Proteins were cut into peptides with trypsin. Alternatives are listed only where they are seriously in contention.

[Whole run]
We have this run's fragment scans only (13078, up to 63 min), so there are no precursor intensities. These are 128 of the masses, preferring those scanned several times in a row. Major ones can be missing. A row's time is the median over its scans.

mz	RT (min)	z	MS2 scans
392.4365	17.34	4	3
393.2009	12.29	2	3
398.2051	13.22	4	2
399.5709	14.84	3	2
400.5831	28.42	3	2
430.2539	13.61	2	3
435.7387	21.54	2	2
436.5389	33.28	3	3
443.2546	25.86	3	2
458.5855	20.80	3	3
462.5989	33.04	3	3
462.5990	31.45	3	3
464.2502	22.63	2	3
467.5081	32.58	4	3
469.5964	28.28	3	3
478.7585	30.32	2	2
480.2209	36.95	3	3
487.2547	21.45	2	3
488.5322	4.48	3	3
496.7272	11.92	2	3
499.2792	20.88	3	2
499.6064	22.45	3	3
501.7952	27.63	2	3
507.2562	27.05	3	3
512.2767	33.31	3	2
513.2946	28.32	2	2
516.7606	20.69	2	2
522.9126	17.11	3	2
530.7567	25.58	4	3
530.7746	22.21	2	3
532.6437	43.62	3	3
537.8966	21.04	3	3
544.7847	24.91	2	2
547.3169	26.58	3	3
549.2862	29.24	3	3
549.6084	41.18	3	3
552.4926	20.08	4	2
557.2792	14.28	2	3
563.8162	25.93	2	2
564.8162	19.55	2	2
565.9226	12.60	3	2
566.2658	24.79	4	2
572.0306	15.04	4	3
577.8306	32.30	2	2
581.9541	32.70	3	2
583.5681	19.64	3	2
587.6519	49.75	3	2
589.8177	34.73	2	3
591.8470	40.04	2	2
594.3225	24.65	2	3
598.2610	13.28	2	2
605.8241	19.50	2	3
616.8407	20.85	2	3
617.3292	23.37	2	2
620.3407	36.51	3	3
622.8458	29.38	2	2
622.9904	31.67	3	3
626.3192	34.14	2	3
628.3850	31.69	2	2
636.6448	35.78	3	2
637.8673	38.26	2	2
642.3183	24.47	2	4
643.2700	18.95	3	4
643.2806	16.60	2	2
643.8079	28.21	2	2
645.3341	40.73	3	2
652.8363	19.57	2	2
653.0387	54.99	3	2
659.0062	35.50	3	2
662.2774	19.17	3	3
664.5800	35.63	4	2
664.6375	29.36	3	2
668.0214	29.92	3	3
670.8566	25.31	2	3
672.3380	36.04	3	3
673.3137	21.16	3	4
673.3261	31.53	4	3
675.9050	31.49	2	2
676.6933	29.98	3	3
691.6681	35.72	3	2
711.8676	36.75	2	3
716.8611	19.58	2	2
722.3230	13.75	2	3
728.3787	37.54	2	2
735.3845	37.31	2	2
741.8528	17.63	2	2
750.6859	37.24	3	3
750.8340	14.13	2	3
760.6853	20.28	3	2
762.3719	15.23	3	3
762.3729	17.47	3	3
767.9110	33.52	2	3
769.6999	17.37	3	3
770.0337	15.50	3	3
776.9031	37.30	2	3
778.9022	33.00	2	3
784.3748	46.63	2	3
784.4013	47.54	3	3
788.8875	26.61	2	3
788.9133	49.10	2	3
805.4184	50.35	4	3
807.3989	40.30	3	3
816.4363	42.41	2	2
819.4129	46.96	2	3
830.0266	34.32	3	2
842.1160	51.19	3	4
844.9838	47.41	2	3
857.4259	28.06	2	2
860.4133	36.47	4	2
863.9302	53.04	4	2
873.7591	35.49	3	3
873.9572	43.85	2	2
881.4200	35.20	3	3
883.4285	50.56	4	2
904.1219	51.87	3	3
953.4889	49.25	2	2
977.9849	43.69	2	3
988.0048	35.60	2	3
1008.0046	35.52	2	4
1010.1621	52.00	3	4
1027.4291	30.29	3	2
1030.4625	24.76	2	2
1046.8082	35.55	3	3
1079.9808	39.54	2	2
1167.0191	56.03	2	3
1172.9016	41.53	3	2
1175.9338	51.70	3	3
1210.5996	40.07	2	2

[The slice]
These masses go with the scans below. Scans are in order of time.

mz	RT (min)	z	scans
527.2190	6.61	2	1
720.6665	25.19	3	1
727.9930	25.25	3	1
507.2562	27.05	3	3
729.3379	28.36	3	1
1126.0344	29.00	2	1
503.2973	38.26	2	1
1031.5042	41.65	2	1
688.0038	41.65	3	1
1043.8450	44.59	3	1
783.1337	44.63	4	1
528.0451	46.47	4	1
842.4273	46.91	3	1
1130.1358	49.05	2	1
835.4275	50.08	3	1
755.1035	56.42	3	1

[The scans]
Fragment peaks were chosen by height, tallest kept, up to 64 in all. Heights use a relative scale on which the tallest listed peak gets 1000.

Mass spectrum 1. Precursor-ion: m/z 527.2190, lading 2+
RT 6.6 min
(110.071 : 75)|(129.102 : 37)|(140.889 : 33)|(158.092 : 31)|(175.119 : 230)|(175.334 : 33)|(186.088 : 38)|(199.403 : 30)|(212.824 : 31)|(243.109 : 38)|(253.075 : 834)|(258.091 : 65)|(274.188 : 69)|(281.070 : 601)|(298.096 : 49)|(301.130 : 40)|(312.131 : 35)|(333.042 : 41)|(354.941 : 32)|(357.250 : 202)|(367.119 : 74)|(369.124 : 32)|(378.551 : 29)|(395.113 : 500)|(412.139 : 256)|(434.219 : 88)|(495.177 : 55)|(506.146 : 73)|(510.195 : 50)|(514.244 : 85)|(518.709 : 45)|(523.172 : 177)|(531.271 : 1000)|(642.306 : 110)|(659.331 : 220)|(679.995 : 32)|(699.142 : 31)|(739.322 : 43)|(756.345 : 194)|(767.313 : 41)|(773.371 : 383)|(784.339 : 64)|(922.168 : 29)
Peptide matches:
* C[+39.9949]HNQPC[+57.0215]VR: 75%
Peak assignments: 110.071 (H immonium), 158.092 (y1-NH3), 175.119 (y1), 243.109 (internal-NQ), 253.075 (a2), 258.091 (internal-PC[+57.0215]), 274.188 (y2), 281.070 (b2), 367.119 (a3), 395.113 (b3), 434.219 (y3), 495.177 (a4), 506.146 (b4-NH3), 514.244 (y4-NH3), 518.709 (p-NH3²⁺), 523.172 (b4), 531.271 (y4), 642.306 (y5-NH3), 659.331 (y5), 756.345 (y6-NH3), 773.371 (y6)

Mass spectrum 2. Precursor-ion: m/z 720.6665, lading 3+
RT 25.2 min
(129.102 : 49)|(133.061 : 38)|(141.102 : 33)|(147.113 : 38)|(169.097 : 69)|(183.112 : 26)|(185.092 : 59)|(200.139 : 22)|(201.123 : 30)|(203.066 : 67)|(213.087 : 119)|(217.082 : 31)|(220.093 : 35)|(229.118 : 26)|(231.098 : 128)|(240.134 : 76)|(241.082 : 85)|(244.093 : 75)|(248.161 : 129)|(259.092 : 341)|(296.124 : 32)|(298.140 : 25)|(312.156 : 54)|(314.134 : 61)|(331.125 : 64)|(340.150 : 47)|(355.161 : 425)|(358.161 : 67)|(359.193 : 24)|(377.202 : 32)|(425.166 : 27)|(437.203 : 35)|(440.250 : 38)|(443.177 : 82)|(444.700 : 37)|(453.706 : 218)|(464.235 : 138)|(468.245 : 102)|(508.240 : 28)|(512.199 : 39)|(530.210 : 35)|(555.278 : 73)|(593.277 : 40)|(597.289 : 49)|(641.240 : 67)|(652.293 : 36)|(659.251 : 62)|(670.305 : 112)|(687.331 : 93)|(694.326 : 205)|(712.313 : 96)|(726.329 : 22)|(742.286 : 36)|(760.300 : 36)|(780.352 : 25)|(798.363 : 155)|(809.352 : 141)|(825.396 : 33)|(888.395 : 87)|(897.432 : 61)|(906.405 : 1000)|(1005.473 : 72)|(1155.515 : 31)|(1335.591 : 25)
Peptide matches:
* EEVPAADLSDQVPDTESETK: 99%
Peak assignments: 129.102 (y1-H2O), 141.102 (internal-PA-CO), 147.113 (y1), 169.097 (internal-PA), 183.112 (internal-LS-H2O), 185.092 (internal-PD-CO), 201.123 (internal-LS), 203.066 (internal-SD), 213.087 (internal-PD), 217.082 (internal-DT), 229.118 (internal-EV), 231.098 (a2), 240.134 (internal-PAA), 241.082 (b2-H2O), 244.093 (internal-DQ), 248.161 (y2), 259.092 (b2), 296.124 (internal-PDT-H2O), 312.156 (internal-VPD), 314.134 (internal-PDT), 331.125 (internal-SDQ), 340.150 (b3-H2O), 355.161 (internal-PAAD), 358.161 (b3), 359.193 (y3-H2O), 377.202 (y3), 437.203 (b4-H2O), 443.177 (internal-PDTE), 444.700 (y8-H2O²⁺), 453.706 (y8²⁺), 464.235 (y4), 468.245 (internal-PAADL), 508.240 (b5-H2O), 530.210 (internal-PDTES), 555.278 (internal-PAADLS), 593.277 (y5), 597.289 (b6), 659.251 (internal-PDTESE), 694.326 (y6), 712.313 (b7), 809.352 (y7), 825.396 (b8), 888.395 (y8-H2O), 906.405 (y8), 1005.473 (y9), 1155.515 (b11), 1335.591 (y12)

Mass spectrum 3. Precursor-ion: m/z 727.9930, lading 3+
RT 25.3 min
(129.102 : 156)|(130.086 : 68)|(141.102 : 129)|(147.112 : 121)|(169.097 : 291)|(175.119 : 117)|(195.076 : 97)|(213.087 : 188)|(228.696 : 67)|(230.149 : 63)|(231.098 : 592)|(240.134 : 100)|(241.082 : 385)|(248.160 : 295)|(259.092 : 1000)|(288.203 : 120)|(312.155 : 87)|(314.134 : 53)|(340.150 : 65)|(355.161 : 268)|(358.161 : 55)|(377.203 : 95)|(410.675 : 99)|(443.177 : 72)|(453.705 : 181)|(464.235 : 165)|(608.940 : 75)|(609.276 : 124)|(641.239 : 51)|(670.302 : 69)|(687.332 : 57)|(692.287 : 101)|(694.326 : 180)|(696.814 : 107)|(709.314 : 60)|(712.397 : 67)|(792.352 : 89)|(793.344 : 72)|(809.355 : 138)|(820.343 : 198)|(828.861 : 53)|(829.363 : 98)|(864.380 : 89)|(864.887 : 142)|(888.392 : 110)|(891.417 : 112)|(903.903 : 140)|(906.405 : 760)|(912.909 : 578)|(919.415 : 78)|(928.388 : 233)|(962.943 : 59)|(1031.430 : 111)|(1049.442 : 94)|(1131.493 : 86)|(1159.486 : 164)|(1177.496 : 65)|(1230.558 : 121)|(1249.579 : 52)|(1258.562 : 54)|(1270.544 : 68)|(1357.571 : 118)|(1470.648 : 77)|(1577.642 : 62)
Relative to scan 2, this peptide measures about 21.98 Da heavier. Recurring here: scan 2's y1, y2, y3, y4, y6, y7, y8 and y8²⁺. Moved by the same mass: that scan's b11 to 1177.496, y12 to 1357.571.
Peptide matches:
* EEVPAADLSDQVPDTESETK with a sodium ion in place of a proton (+21.982 Da) (unlocalised): 90%
Peak assignments: 129.102 (y1-H2O), 130.086 (y1-NH3), 141.102 (internal-PA-CO), 147.112 (y1), 169.097 (internal-PA), 213.087 (internal-PD), 230.149 (y2-H2O), 231.098 (a2), 240.134 (internal-PAA), 241.082 (b2-H2O), 248.160 (y2), 259.092 (b2), 312.155 (internal-VPD), 314.134 (internal-PDT), 340.150 (b3-H2O), 355.161 (internal-PAAD), 358.161 (b3), 377.203 (y3), 443.177 (internal-PDTE), 453.705 (y8²⁺), 464.235 (y4), 608.940 (y17³⁺), 609.276 (y17³⁺ iso1), 694.326 (y6), 793.344 (y14²⁺), 809.355 (y7), 820.343 (y15-NH3²⁺), 828.861 (y15²⁺), 829.363 (y15²⁺ iso1), 864.380 (y16²⁺), 864.887 (y16²⁺ iso1), 888.392 (y8-H2O), 903.903 (y17-H2O²⁺), 906.405 (y8), 912.909 (y17²⁺), 1031.430 (b10-H2O), 1049.442 (b10), 1159.486 (b11-H2O), 1177.496 (b11), 1258.562 (b12-H2O), 1270.544 (y11), 1357.571 (y12), 1470.648 (y13)

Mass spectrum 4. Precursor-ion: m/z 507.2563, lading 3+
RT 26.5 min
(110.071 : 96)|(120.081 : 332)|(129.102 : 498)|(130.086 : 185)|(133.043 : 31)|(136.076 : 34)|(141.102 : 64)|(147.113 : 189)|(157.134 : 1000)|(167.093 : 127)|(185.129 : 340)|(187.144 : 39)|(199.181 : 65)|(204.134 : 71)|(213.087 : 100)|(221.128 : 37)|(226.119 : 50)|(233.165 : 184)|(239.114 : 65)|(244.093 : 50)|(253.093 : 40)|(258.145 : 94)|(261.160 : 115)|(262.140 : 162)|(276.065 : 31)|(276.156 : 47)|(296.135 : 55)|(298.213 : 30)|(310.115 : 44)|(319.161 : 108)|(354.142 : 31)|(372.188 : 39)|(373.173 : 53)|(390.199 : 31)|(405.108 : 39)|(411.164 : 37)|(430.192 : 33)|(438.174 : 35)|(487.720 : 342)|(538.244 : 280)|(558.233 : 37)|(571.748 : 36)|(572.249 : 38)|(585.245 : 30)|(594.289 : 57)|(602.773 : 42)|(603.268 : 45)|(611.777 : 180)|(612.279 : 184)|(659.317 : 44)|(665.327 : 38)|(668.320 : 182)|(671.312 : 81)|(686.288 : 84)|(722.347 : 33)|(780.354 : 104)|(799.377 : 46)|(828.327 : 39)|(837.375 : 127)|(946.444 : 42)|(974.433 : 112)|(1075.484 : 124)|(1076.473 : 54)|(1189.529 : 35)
Peptide matches:
* ALLFTH[+57.0215]DQFQDK: 30%
* ALLFTHD[+57.0215]QFQDK: 15%
* ALLFTHDQFQD[+57.0215]K: 5%
Peak assignments for the leading candidate: 110.071 (H immonium), 120.081 (F immonium), 129.102 (y1-H2O), 130.086 (y1-NH3), 147.113 (y1), 157.134 (a2), 185.129 (b2), 233.165 (internal-LF-CO), 244.093 (internal-DQ), 261.160 (internal-LF), 262.140 (y2), 296.135 (internal-TH[+57.0215]), 298.213 (b3), 310.115 (internal-H[+57.0215]D), 372.188 (y3-H2O), 373.173 (y3-NH3), 390.199 (y3), 411.164 (internal-TH[+57.0215]D), 438.174 (internal-H[+57.0215]DQ), 487.720 (y7²⁺), 538.244 (y8²⁺), 558.233 (internal-FTH[+57.0215]D), 585.245 (internal-H[+57.0215]DQF), 602.773 (y9-H2O²⁺), 603.268 (y9-NH3²⁺), 611.777 (y9²⁺), 612.279 (y9²⁺ iso1), 659.317 (y10-H2O²⁺), 665.327 (y5), 668.320 (y10²⁺), 780.354 (y6), 974.433 (y7), 1075.484 (y8)

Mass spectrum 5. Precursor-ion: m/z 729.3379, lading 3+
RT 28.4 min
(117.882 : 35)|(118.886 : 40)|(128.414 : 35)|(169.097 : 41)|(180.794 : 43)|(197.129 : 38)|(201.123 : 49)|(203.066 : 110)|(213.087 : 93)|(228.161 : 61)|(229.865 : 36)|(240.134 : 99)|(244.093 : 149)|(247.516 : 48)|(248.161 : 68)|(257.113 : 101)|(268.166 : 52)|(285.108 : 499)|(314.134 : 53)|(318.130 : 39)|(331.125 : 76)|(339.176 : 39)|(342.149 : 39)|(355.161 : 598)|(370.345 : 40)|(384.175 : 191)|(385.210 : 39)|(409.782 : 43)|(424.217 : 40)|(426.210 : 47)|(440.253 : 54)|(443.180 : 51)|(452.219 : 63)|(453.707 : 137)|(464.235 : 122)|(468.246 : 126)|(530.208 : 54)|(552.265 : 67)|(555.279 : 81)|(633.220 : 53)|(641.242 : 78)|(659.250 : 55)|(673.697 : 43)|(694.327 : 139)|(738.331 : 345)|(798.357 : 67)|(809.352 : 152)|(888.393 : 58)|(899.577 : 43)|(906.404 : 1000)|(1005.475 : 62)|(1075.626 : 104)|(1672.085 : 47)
Against scan 2, the neutral mass is about 26.01 Da heavier. The peaks in common include scan 2's y2, y4, y6, y7, y8, y8²⁺ and y9. Shifted by that mass: scan 2's b2 to 285.108, b3 to 384.175, b7 to 738.331.
Peptide matches:
* [+26.0157]-EEVPAADLSDQVPDTESETK: 90%
Peak assignments: 169.097 (internal-PA), 197.129 (internal-VP), 201.123 (internal-LS), 203.066 (internal-SD), 213.087 (internal-PD), 240.134 (internal-PAA), 244.093 (internal-DQ), 248.161 (y2), 257.113 (a2), 268.166 (internal-VPA), 285.108 (b2), 314.134 (internal-PDT), 318.130 (internal-TES), 331.125 (internal-SDQ), 355.161 (internal-PAAD), 384.175 (b3), 443.180 (internal-PDTE), 453.707 (y8²⁺), 464.235 (y4), 468.246 (internal-PAADL), 530.208 (internal-PDTES), 552.265 (b5), 555.279 (internal-PAADLS), 659.250 (internal-PDTESE), 694.327 (y6), 738.331 (b7), 809.352 (y7), 888.393 (y8-H2O), 906.404 (y8), 1005.475 (y9)

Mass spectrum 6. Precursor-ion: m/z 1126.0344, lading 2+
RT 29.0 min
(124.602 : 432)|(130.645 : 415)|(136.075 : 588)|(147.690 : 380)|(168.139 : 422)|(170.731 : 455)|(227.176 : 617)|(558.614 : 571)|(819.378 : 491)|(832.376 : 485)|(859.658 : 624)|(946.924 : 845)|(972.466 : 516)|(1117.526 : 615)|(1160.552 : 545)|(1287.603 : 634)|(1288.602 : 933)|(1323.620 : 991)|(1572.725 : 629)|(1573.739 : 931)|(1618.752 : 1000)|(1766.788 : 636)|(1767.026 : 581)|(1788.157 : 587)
Peptide matches:
* LIDQYGTHYLQSGSLGGEYK plus a sodium ion in place of a proton (+21.982 Da), site not determined: 40%
Peak assignments: 136.075 (Y immonium), 227.176 (b2), 832.376 (y8), 946.924 (y17-NH3²⁺), 1117.526 (p-NH3²⁺), 1160.552 (y11), 1323.620 (y12), 1618.752 (y15)

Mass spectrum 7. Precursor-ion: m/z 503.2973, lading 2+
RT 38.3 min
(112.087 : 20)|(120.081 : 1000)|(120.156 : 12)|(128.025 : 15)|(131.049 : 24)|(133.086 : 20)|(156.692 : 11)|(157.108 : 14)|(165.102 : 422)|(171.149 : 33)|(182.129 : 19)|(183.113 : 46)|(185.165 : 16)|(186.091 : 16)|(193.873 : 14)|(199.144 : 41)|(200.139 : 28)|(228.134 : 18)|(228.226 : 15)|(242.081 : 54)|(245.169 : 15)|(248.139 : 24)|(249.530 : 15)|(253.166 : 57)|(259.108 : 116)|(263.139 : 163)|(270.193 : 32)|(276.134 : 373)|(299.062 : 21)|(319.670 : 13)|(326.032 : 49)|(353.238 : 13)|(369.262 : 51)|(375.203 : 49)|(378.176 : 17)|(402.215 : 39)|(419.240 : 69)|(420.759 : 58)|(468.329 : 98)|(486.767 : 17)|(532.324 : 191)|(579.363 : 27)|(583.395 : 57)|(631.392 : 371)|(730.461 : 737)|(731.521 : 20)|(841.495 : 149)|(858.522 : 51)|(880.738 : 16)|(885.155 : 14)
Peptide matches:
* FQVVIRPF: 99%
Peak assignments: 112.087 (R-NH3 immonium), 120.081 (F immonium), 171.149 (internal-VV-CO), 199.144 (internal-VV), 200.139 (internal-QV-CO), 228.134 (internal-QV), 248.139 (a2), 259.108 (b2-NH3), 263.139 (y2), 270.193 (internal-IR), 276.134 (b2), 369.262 (internal-VIR), 375.203 (b3), 402.215 (y3-NH3), 419.240 (y3), 420.759 (b7²⁺), 468.329 (internal-VVIR), 532.324 (y4), 631.392 (y5), 730.461 (y6), 841.495 (y7-NH3), 858.522 (y7)

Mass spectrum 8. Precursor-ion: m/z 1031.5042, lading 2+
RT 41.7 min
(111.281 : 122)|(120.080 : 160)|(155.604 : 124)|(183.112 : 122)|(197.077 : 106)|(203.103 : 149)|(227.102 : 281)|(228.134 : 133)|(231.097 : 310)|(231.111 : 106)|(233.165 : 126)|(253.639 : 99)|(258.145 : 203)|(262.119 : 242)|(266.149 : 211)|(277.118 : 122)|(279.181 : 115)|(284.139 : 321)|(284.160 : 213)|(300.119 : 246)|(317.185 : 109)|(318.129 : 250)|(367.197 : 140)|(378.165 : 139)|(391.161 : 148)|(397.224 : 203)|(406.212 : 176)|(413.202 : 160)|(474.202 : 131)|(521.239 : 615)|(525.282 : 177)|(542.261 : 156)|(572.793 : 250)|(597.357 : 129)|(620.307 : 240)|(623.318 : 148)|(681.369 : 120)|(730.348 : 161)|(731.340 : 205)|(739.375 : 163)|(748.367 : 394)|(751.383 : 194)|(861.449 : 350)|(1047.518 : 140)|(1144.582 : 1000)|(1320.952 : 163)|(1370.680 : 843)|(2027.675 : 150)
Peptide matches:
* LSTEFNPEPWIQVDMQK: 99%
Peak assignments: 120.080 (F immonium), 183.112 (b2-H2O), 203.103 (internal-TE-CO), 227.102 (internal-PE), 228.134 (internal-QV), 231.097 (internal-TE), 258.145 (y2-NH3), 262.119 (internal-FN), 277.118 (internal-EF), 284.139 (internal-PW), 284.160 (b3-H2O), 300.119 (internal-STE-H2O), 318.129 (internal-STE), 378.165 (internal-TEF), 391.161 (internal-EFN), 397.224 (internal-PWI), 406.212 (y3), 413.202 (b4-H2O), 474.202 (internal-QVDM), 521.239 (y4), 525.282 (internal-PWIQ), 572.793 (y9²⁺), 620.307 (y5), 623.318 (internal-PEPWI), 730.348 (y6-H2O), 731.340 (y6-NH3), 739.375 (internal-PWIQVD), 748.367 (y6), 751.383 (internal-PEPWIQ), 861.449 (y7), 1144.582 (y9), 1370.680 (y11)

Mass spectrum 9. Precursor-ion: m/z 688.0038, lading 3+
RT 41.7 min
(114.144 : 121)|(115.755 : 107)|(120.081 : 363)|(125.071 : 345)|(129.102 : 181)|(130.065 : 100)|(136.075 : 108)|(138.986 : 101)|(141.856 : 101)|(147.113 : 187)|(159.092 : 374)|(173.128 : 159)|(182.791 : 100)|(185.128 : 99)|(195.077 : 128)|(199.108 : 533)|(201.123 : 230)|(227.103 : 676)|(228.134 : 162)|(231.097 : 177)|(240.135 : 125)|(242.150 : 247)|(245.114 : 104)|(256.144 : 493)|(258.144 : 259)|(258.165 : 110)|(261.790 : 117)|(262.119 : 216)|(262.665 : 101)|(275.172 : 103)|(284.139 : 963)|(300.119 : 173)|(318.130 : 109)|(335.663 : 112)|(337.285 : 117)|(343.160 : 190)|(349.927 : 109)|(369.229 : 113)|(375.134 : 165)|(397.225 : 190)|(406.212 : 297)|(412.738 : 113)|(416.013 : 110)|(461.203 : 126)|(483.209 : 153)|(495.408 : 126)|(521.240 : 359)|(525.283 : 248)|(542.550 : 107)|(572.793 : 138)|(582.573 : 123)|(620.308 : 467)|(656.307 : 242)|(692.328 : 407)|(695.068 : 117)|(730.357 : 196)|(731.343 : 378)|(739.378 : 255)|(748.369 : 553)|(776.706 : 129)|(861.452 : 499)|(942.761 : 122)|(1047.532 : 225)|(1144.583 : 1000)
Same neutral mass as scan 8, in a different charge state and at about the same time. Shared peaks include scan 8's y3, y4, y5, y6, y7, y9 and y9²⁺.
Peptide matches:
* LSTEFNPEPWIQVDMQK: 99%
Peak assignments: 120.081 (F immonium), 129.102 (y1-H2O), 147.113 (y1), 159.092 (W immonium), 173.128 (a2), 199.108 (internal-PE-CO), 201.123 (b2), 227.103 (internal-PE), 228.134 (internal-QV), 231.097 (internal-TE), 242.150 (internal-IQ), 256.144 (internal-PW-CO), 258.144 (y2-NH3), 262.119 (internal-FN), 275.172 (y2), 284.139 (internal-PW), 300.119 (internal-STE-H2O), 318.130 (internal-STE), 343.160 (internal-QVD), 375.134 (internal-DMQ), 397.225 (internal-PWI), 406.212 (y3), 521.240 (y4), 525.283 (internal-PWIQ), 572.793 (y9²⁺), 620.308 (y5), 692.328 (b6), 730.357 (y6-H2O), 731.343 (y6-NH3), 739.378 (internal-PWIQVD), 748.369 (y6), 861.452 (y7), 1047.532 (y8), 1144.583 (y9)

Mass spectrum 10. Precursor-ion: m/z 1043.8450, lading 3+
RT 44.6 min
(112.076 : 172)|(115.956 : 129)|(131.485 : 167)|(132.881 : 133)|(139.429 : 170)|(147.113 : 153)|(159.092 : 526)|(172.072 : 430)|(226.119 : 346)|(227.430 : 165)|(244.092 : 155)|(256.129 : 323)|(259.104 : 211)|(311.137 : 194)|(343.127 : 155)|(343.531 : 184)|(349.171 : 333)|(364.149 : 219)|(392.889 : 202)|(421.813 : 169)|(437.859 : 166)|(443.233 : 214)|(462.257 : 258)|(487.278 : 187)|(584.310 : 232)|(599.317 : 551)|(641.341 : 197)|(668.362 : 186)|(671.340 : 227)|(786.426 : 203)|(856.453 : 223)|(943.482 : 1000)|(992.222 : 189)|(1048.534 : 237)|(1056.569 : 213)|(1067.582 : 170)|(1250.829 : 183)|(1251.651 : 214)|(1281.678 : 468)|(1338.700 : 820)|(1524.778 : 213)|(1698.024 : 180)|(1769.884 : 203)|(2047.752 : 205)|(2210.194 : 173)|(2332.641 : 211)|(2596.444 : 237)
Peptide matches:
* GNSPASEGLLTFDASSAWGPQISASVHLDSK: 90%
Peak assignments: 147.113 (y1), 159.092 (W immonium), 172.072 (b2), 226.119 (internal-PQ), 256.129 (internal-SPA), 259.104 (b3), 349.171 (y3), 364.149 (internal-TFD), 462.257 (y4), 599.317 (y5), 641.341 (y12²⁺), 856.453 (y8), 943.482 (y9), 1056.569 (y10), 1281.678 (y12), 1338.700 (y13), 1524.778 (y14), 1769.884 (y17)

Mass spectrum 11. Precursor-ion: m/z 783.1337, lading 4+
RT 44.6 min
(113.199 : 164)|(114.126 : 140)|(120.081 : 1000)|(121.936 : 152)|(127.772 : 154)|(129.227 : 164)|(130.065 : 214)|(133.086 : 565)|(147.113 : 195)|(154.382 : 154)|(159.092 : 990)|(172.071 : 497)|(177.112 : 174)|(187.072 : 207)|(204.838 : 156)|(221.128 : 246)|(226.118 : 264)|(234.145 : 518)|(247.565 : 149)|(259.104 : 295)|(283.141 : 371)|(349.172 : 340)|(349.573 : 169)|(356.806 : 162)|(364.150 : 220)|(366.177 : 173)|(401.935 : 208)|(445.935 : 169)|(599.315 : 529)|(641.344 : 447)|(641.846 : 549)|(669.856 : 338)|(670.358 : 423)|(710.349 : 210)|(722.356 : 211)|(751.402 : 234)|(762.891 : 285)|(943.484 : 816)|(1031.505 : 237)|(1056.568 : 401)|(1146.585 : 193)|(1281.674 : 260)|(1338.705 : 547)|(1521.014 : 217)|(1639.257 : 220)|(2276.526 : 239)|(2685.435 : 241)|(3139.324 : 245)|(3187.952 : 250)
The same neutral mass as scan 10, at another charge and at about the same time. The peaks in common include scan 10's y1, y3, y5, y9, y10, y12, y12²⁺ and y13.
Peptide matches:
* GNSPASEGLLTFDASSAWGPQISASVHLDSK: 90%
Peak assignments: 120.081 (F immonium), 147.113 (y1), 159.092 (W immonium), 172.071 (b2), 187.072 (internal-EG), 226.118 (internal-PQ), 234.145 (y2), 259.104 (b3), 283.141 (internal-GPQ), 349.172 (y3), 364.150 (internal-TFD), 366.177 (internal-HLD), 599.315 (y5), 641.344 (y12²⁺), 641.846 (y12²⁺ iso1), 669.856 (y13²⁺), 670.358 (y13²⁺ iso1), 762.891 (y14²⁺), 943.484 (y9), 1056.568 (y10), 1281.674 (y12), 1338.705 (y13)

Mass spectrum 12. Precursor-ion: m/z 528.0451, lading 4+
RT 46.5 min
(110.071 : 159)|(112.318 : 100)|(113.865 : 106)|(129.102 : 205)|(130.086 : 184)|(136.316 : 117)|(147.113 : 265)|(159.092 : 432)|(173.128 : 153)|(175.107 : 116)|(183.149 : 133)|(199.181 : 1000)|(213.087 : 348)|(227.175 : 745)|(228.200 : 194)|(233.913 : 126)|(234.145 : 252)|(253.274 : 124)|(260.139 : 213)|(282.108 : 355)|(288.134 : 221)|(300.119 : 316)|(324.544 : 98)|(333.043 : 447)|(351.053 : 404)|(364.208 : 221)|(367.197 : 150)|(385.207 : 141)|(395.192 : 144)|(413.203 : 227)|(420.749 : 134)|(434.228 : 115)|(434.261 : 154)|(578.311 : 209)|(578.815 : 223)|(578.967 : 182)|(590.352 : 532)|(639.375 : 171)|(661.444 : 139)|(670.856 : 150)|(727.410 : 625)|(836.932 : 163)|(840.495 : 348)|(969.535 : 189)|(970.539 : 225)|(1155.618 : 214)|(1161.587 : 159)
Peptide matches:
* LLLPDSLTTWEIHGVSLSK: 99%
Peak assignments: 110.071 (H immonium), 129.102 (y1-H2O), 130.086 (y1-NH3), 147.113 (y1), 159.092 (W immonium), 199.181 (a2), 213.087 (internal-PD), 227.175 (b2), 234.145 (y2), 260.139 (internal-TW-CO), 282.108 (internal-PDS-H2O), 288.134 (internal-TW), 300.119 (internal-PDS), 364.208 (y7²⁺), 413.203 (internal-LPDS), 420.749 (y8²⁺), 434.261 (y4), 578.311 (y10²⁺), 578.815 (y10²⁺ iso1), 590.352 (y6), 639.375 (b6), 727.410 (y7), 836.932 (y15²⁺), 840.495 (y8), 969.535 (y9), 970.539 (y9 iso1), 1155.618 (y10)

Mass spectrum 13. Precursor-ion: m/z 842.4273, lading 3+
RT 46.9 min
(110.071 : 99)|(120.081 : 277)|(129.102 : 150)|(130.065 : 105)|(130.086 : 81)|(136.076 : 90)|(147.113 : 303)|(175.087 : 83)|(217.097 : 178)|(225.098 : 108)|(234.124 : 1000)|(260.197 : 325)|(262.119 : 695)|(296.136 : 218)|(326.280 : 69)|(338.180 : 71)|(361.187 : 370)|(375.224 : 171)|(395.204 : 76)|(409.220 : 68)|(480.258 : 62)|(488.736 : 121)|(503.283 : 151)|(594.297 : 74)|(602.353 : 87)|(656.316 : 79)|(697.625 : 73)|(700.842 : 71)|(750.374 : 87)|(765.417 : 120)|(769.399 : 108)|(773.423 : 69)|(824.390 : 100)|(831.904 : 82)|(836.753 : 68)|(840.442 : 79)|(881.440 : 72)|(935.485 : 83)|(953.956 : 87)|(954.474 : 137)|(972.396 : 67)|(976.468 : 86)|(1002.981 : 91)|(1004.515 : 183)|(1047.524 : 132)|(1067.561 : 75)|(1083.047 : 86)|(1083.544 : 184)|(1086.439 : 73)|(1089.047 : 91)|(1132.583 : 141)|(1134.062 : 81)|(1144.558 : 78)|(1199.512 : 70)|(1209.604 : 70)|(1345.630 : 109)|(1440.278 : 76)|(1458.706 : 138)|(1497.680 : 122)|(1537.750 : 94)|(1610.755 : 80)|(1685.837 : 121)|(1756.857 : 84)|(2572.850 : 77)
Peptide matches:
* NFVASHIANILNSEDLYVQDLK + a sodium ion in place of a proton (+21.982 Da) (site open): 90%
Peak assignments: 110.071 (H immonium), 120.081 (F immonium), 129.102 (y1-H2O), 130.086 (y1-NH3), 136.076 (Y immonium), 147.113 (y1), 225.098 (internal-SH), 234.124 (a2), 260.197 (y2), 262.119 (b2), 296.136 (internal-ASH), 338.180 (internal-SHI), 361.187 (b3), 375.224 (y3), 395.204 (internal-VASH), 409.220 (internal-ASHI), 503.283 (y4), 602.353 (y5), 656.316 (b6), 765.417 (y6), 769.399 (b7), 824.390 (b15²⁺), 836.753 (p-NH3³⁺), 840.442 (b8), 935.485 (y16²⁺), 953.956 (b17-NH3²⁺), 954.474 (b9), 1002.981 (b18-H2O²⁺), 1047.524 (y18²⁺), 1067.561 (b10), 1083.047 (y19²⁺), 1083.544 (y19²⁺ iso1), 1132.583 (y20²⁺), 1144.558 (y9), 1345.630 (y11), 1458.706 (y12), 1685.837 (y14), 1756.857 (y15)

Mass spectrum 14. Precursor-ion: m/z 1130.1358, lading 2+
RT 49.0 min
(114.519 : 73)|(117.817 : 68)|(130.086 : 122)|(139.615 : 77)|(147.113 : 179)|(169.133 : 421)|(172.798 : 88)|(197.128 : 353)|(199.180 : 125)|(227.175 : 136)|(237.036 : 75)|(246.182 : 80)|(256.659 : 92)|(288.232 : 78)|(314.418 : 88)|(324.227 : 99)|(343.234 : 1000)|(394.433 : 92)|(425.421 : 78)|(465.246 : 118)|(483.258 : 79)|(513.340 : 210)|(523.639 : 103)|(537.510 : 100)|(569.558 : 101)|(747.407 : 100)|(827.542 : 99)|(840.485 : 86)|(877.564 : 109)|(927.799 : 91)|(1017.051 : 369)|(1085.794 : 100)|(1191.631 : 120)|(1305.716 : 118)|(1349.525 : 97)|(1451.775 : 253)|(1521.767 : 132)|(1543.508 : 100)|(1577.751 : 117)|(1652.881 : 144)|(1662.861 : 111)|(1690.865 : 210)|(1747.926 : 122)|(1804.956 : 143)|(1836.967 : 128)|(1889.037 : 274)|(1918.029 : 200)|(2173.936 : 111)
Peptide matches:
* LLPVGQTVFITIETPDGIPVK plus a sodium ion in place of a proton (+21.982 Da), site not determined: 90%
Peak assignments: 130.086 (y1-NH3), 147.113 (y1), 169.133 (internal-PV-CO), 197.128 (internal-PV), 199.180 (a2), 227.175 (b2), 246.182 (y2), 324.227 (b3), 343.234 (y3), 483.258 (internal-PVGQT), 513.340 (y5), 747.407 (y7), 1017.051 (y19²⁺), 1191.631 (y11), 1451.775 (y13), 1836.967 (y17), 1918.029 (y18-H2O)

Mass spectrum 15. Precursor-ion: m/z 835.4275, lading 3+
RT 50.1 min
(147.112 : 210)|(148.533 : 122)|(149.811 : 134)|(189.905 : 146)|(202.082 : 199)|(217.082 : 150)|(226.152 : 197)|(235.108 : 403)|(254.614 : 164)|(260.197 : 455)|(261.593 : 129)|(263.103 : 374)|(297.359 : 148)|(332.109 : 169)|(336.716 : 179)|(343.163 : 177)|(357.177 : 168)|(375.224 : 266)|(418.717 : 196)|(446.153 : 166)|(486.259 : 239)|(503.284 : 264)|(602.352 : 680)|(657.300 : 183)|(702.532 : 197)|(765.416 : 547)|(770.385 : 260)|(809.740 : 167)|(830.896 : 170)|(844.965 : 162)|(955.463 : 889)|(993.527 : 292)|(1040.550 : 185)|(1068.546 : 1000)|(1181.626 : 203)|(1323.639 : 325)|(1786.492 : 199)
Compared with scan 13, this peptide measures about 21.00 Da lighter. The peaks in common include scan 13's y1, y2, y3, y4, y5 and y6.
Peptide matches:
* N[+0.9840]FVASHIANILNSEDLYVQDLK: 98%
Peak assignments: 147.112 (y1), 202.082 (internal-NS), 217.082 (internal-SE), 235.108 (a2), 260.197 (y2), 263.103 (b2), 332.109 (internal-SED), 343.163 (internal-VQD), 357.177 (internal-QDL), 375.224 (y3), 446.153 (internal-NSED), 486.259 (y4-NH3), 503.284 (y4), 602.352 (y5), 657.300 (b6), 765.416 (y6), 770.385 (b7), 955.463 (b9), 993.527 (y8), 1040.550 (a10), 1068.546 (b10), 1181.626 (b11), 1323.639 (y11)

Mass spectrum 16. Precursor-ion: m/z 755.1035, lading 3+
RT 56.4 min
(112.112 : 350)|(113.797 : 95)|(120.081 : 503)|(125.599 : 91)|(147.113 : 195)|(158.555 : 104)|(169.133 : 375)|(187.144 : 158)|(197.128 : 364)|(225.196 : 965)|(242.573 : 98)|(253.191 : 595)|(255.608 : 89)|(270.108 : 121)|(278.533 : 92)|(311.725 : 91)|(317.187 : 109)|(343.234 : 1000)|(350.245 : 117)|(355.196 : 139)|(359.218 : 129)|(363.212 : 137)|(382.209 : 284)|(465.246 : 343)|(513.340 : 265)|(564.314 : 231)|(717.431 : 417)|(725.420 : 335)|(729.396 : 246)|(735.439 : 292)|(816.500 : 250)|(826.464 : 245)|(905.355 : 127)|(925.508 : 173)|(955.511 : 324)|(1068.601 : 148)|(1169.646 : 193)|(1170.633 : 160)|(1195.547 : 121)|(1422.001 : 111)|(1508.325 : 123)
Against scan 14, the neutral mass is about 4.03 Da heavier. Recurring here: that scan's y1, y3 and y5.
Peptide matches:
* [+26.0157]-LLPVGQTVFITIETPDGIPVK: 85%
Peak assignments: 112.112 (a1), 120.081 (F immonium), 147.113 (y1), 169.133 (internal-PV-CO), 197.128 (internal-PV), 225.196 (a2), 253.191 (b2), 270.108 (internal-PDG), 343.234 (y3), 350.245 (b3), 363.212 (y7²⁺), 382.209 (internal-PVGQ), 513.340 (y5), 717.431 (b7-H2O), 725.420 (y7), 735.439 (b7), 816.500 (b8-H2O), 826.464 (y8), 955.511 (y9), 1068.601 (y10), 1169.646 (y11)

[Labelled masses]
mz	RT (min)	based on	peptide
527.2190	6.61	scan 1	C[+39.9949]HNQPC[+57.0215]VR (uncertain)
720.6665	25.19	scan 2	EEVPAADLSDQVPDTESETK
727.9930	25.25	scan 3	EEVPAADLSDQVPDTESETK and a sodium ion in place of a proton (+21.982 Da), position not fixed by the fragments
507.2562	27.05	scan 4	ALLFTH[+57.0215]DQFQDK (only a guess)
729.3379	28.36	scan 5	[+26.0157]-EEVPAADLSDQVPDTESETK
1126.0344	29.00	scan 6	LIDQYGTHYLQSGSLGGEYK and a sodium ion in place of a proton (+21.982 Da), position not fixed by the fragments (only a guess)
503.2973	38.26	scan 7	FQVVIRPF
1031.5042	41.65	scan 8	LSTEFNPEPWIQVDMQK
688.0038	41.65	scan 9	LSTEFNPEPWIQVDMQK
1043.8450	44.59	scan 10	GNSPASEGLLTFDASSAWGPQISASVHLDSK
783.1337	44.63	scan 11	GNSPASEGLLTFDASSAWGPQISASVHLDSK
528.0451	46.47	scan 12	LLLPDSLTTWEIHGVSLSK
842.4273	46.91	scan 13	NFVASHIANILNSEDLYVQDLK, carrying a sodium ion in place of a proton (+21.982 Da) at an undetermined site
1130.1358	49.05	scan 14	LLPVGQTVFITIETPDGIPVK and a sodium ion in place of a proton (+21.982 Da), position not fixed by the fragments
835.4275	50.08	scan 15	N[+0.9840]FVASHIANILNSEDLYVQDLK
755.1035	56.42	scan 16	[+26.0157]-LLPVGQTVFITIETPDGIPVK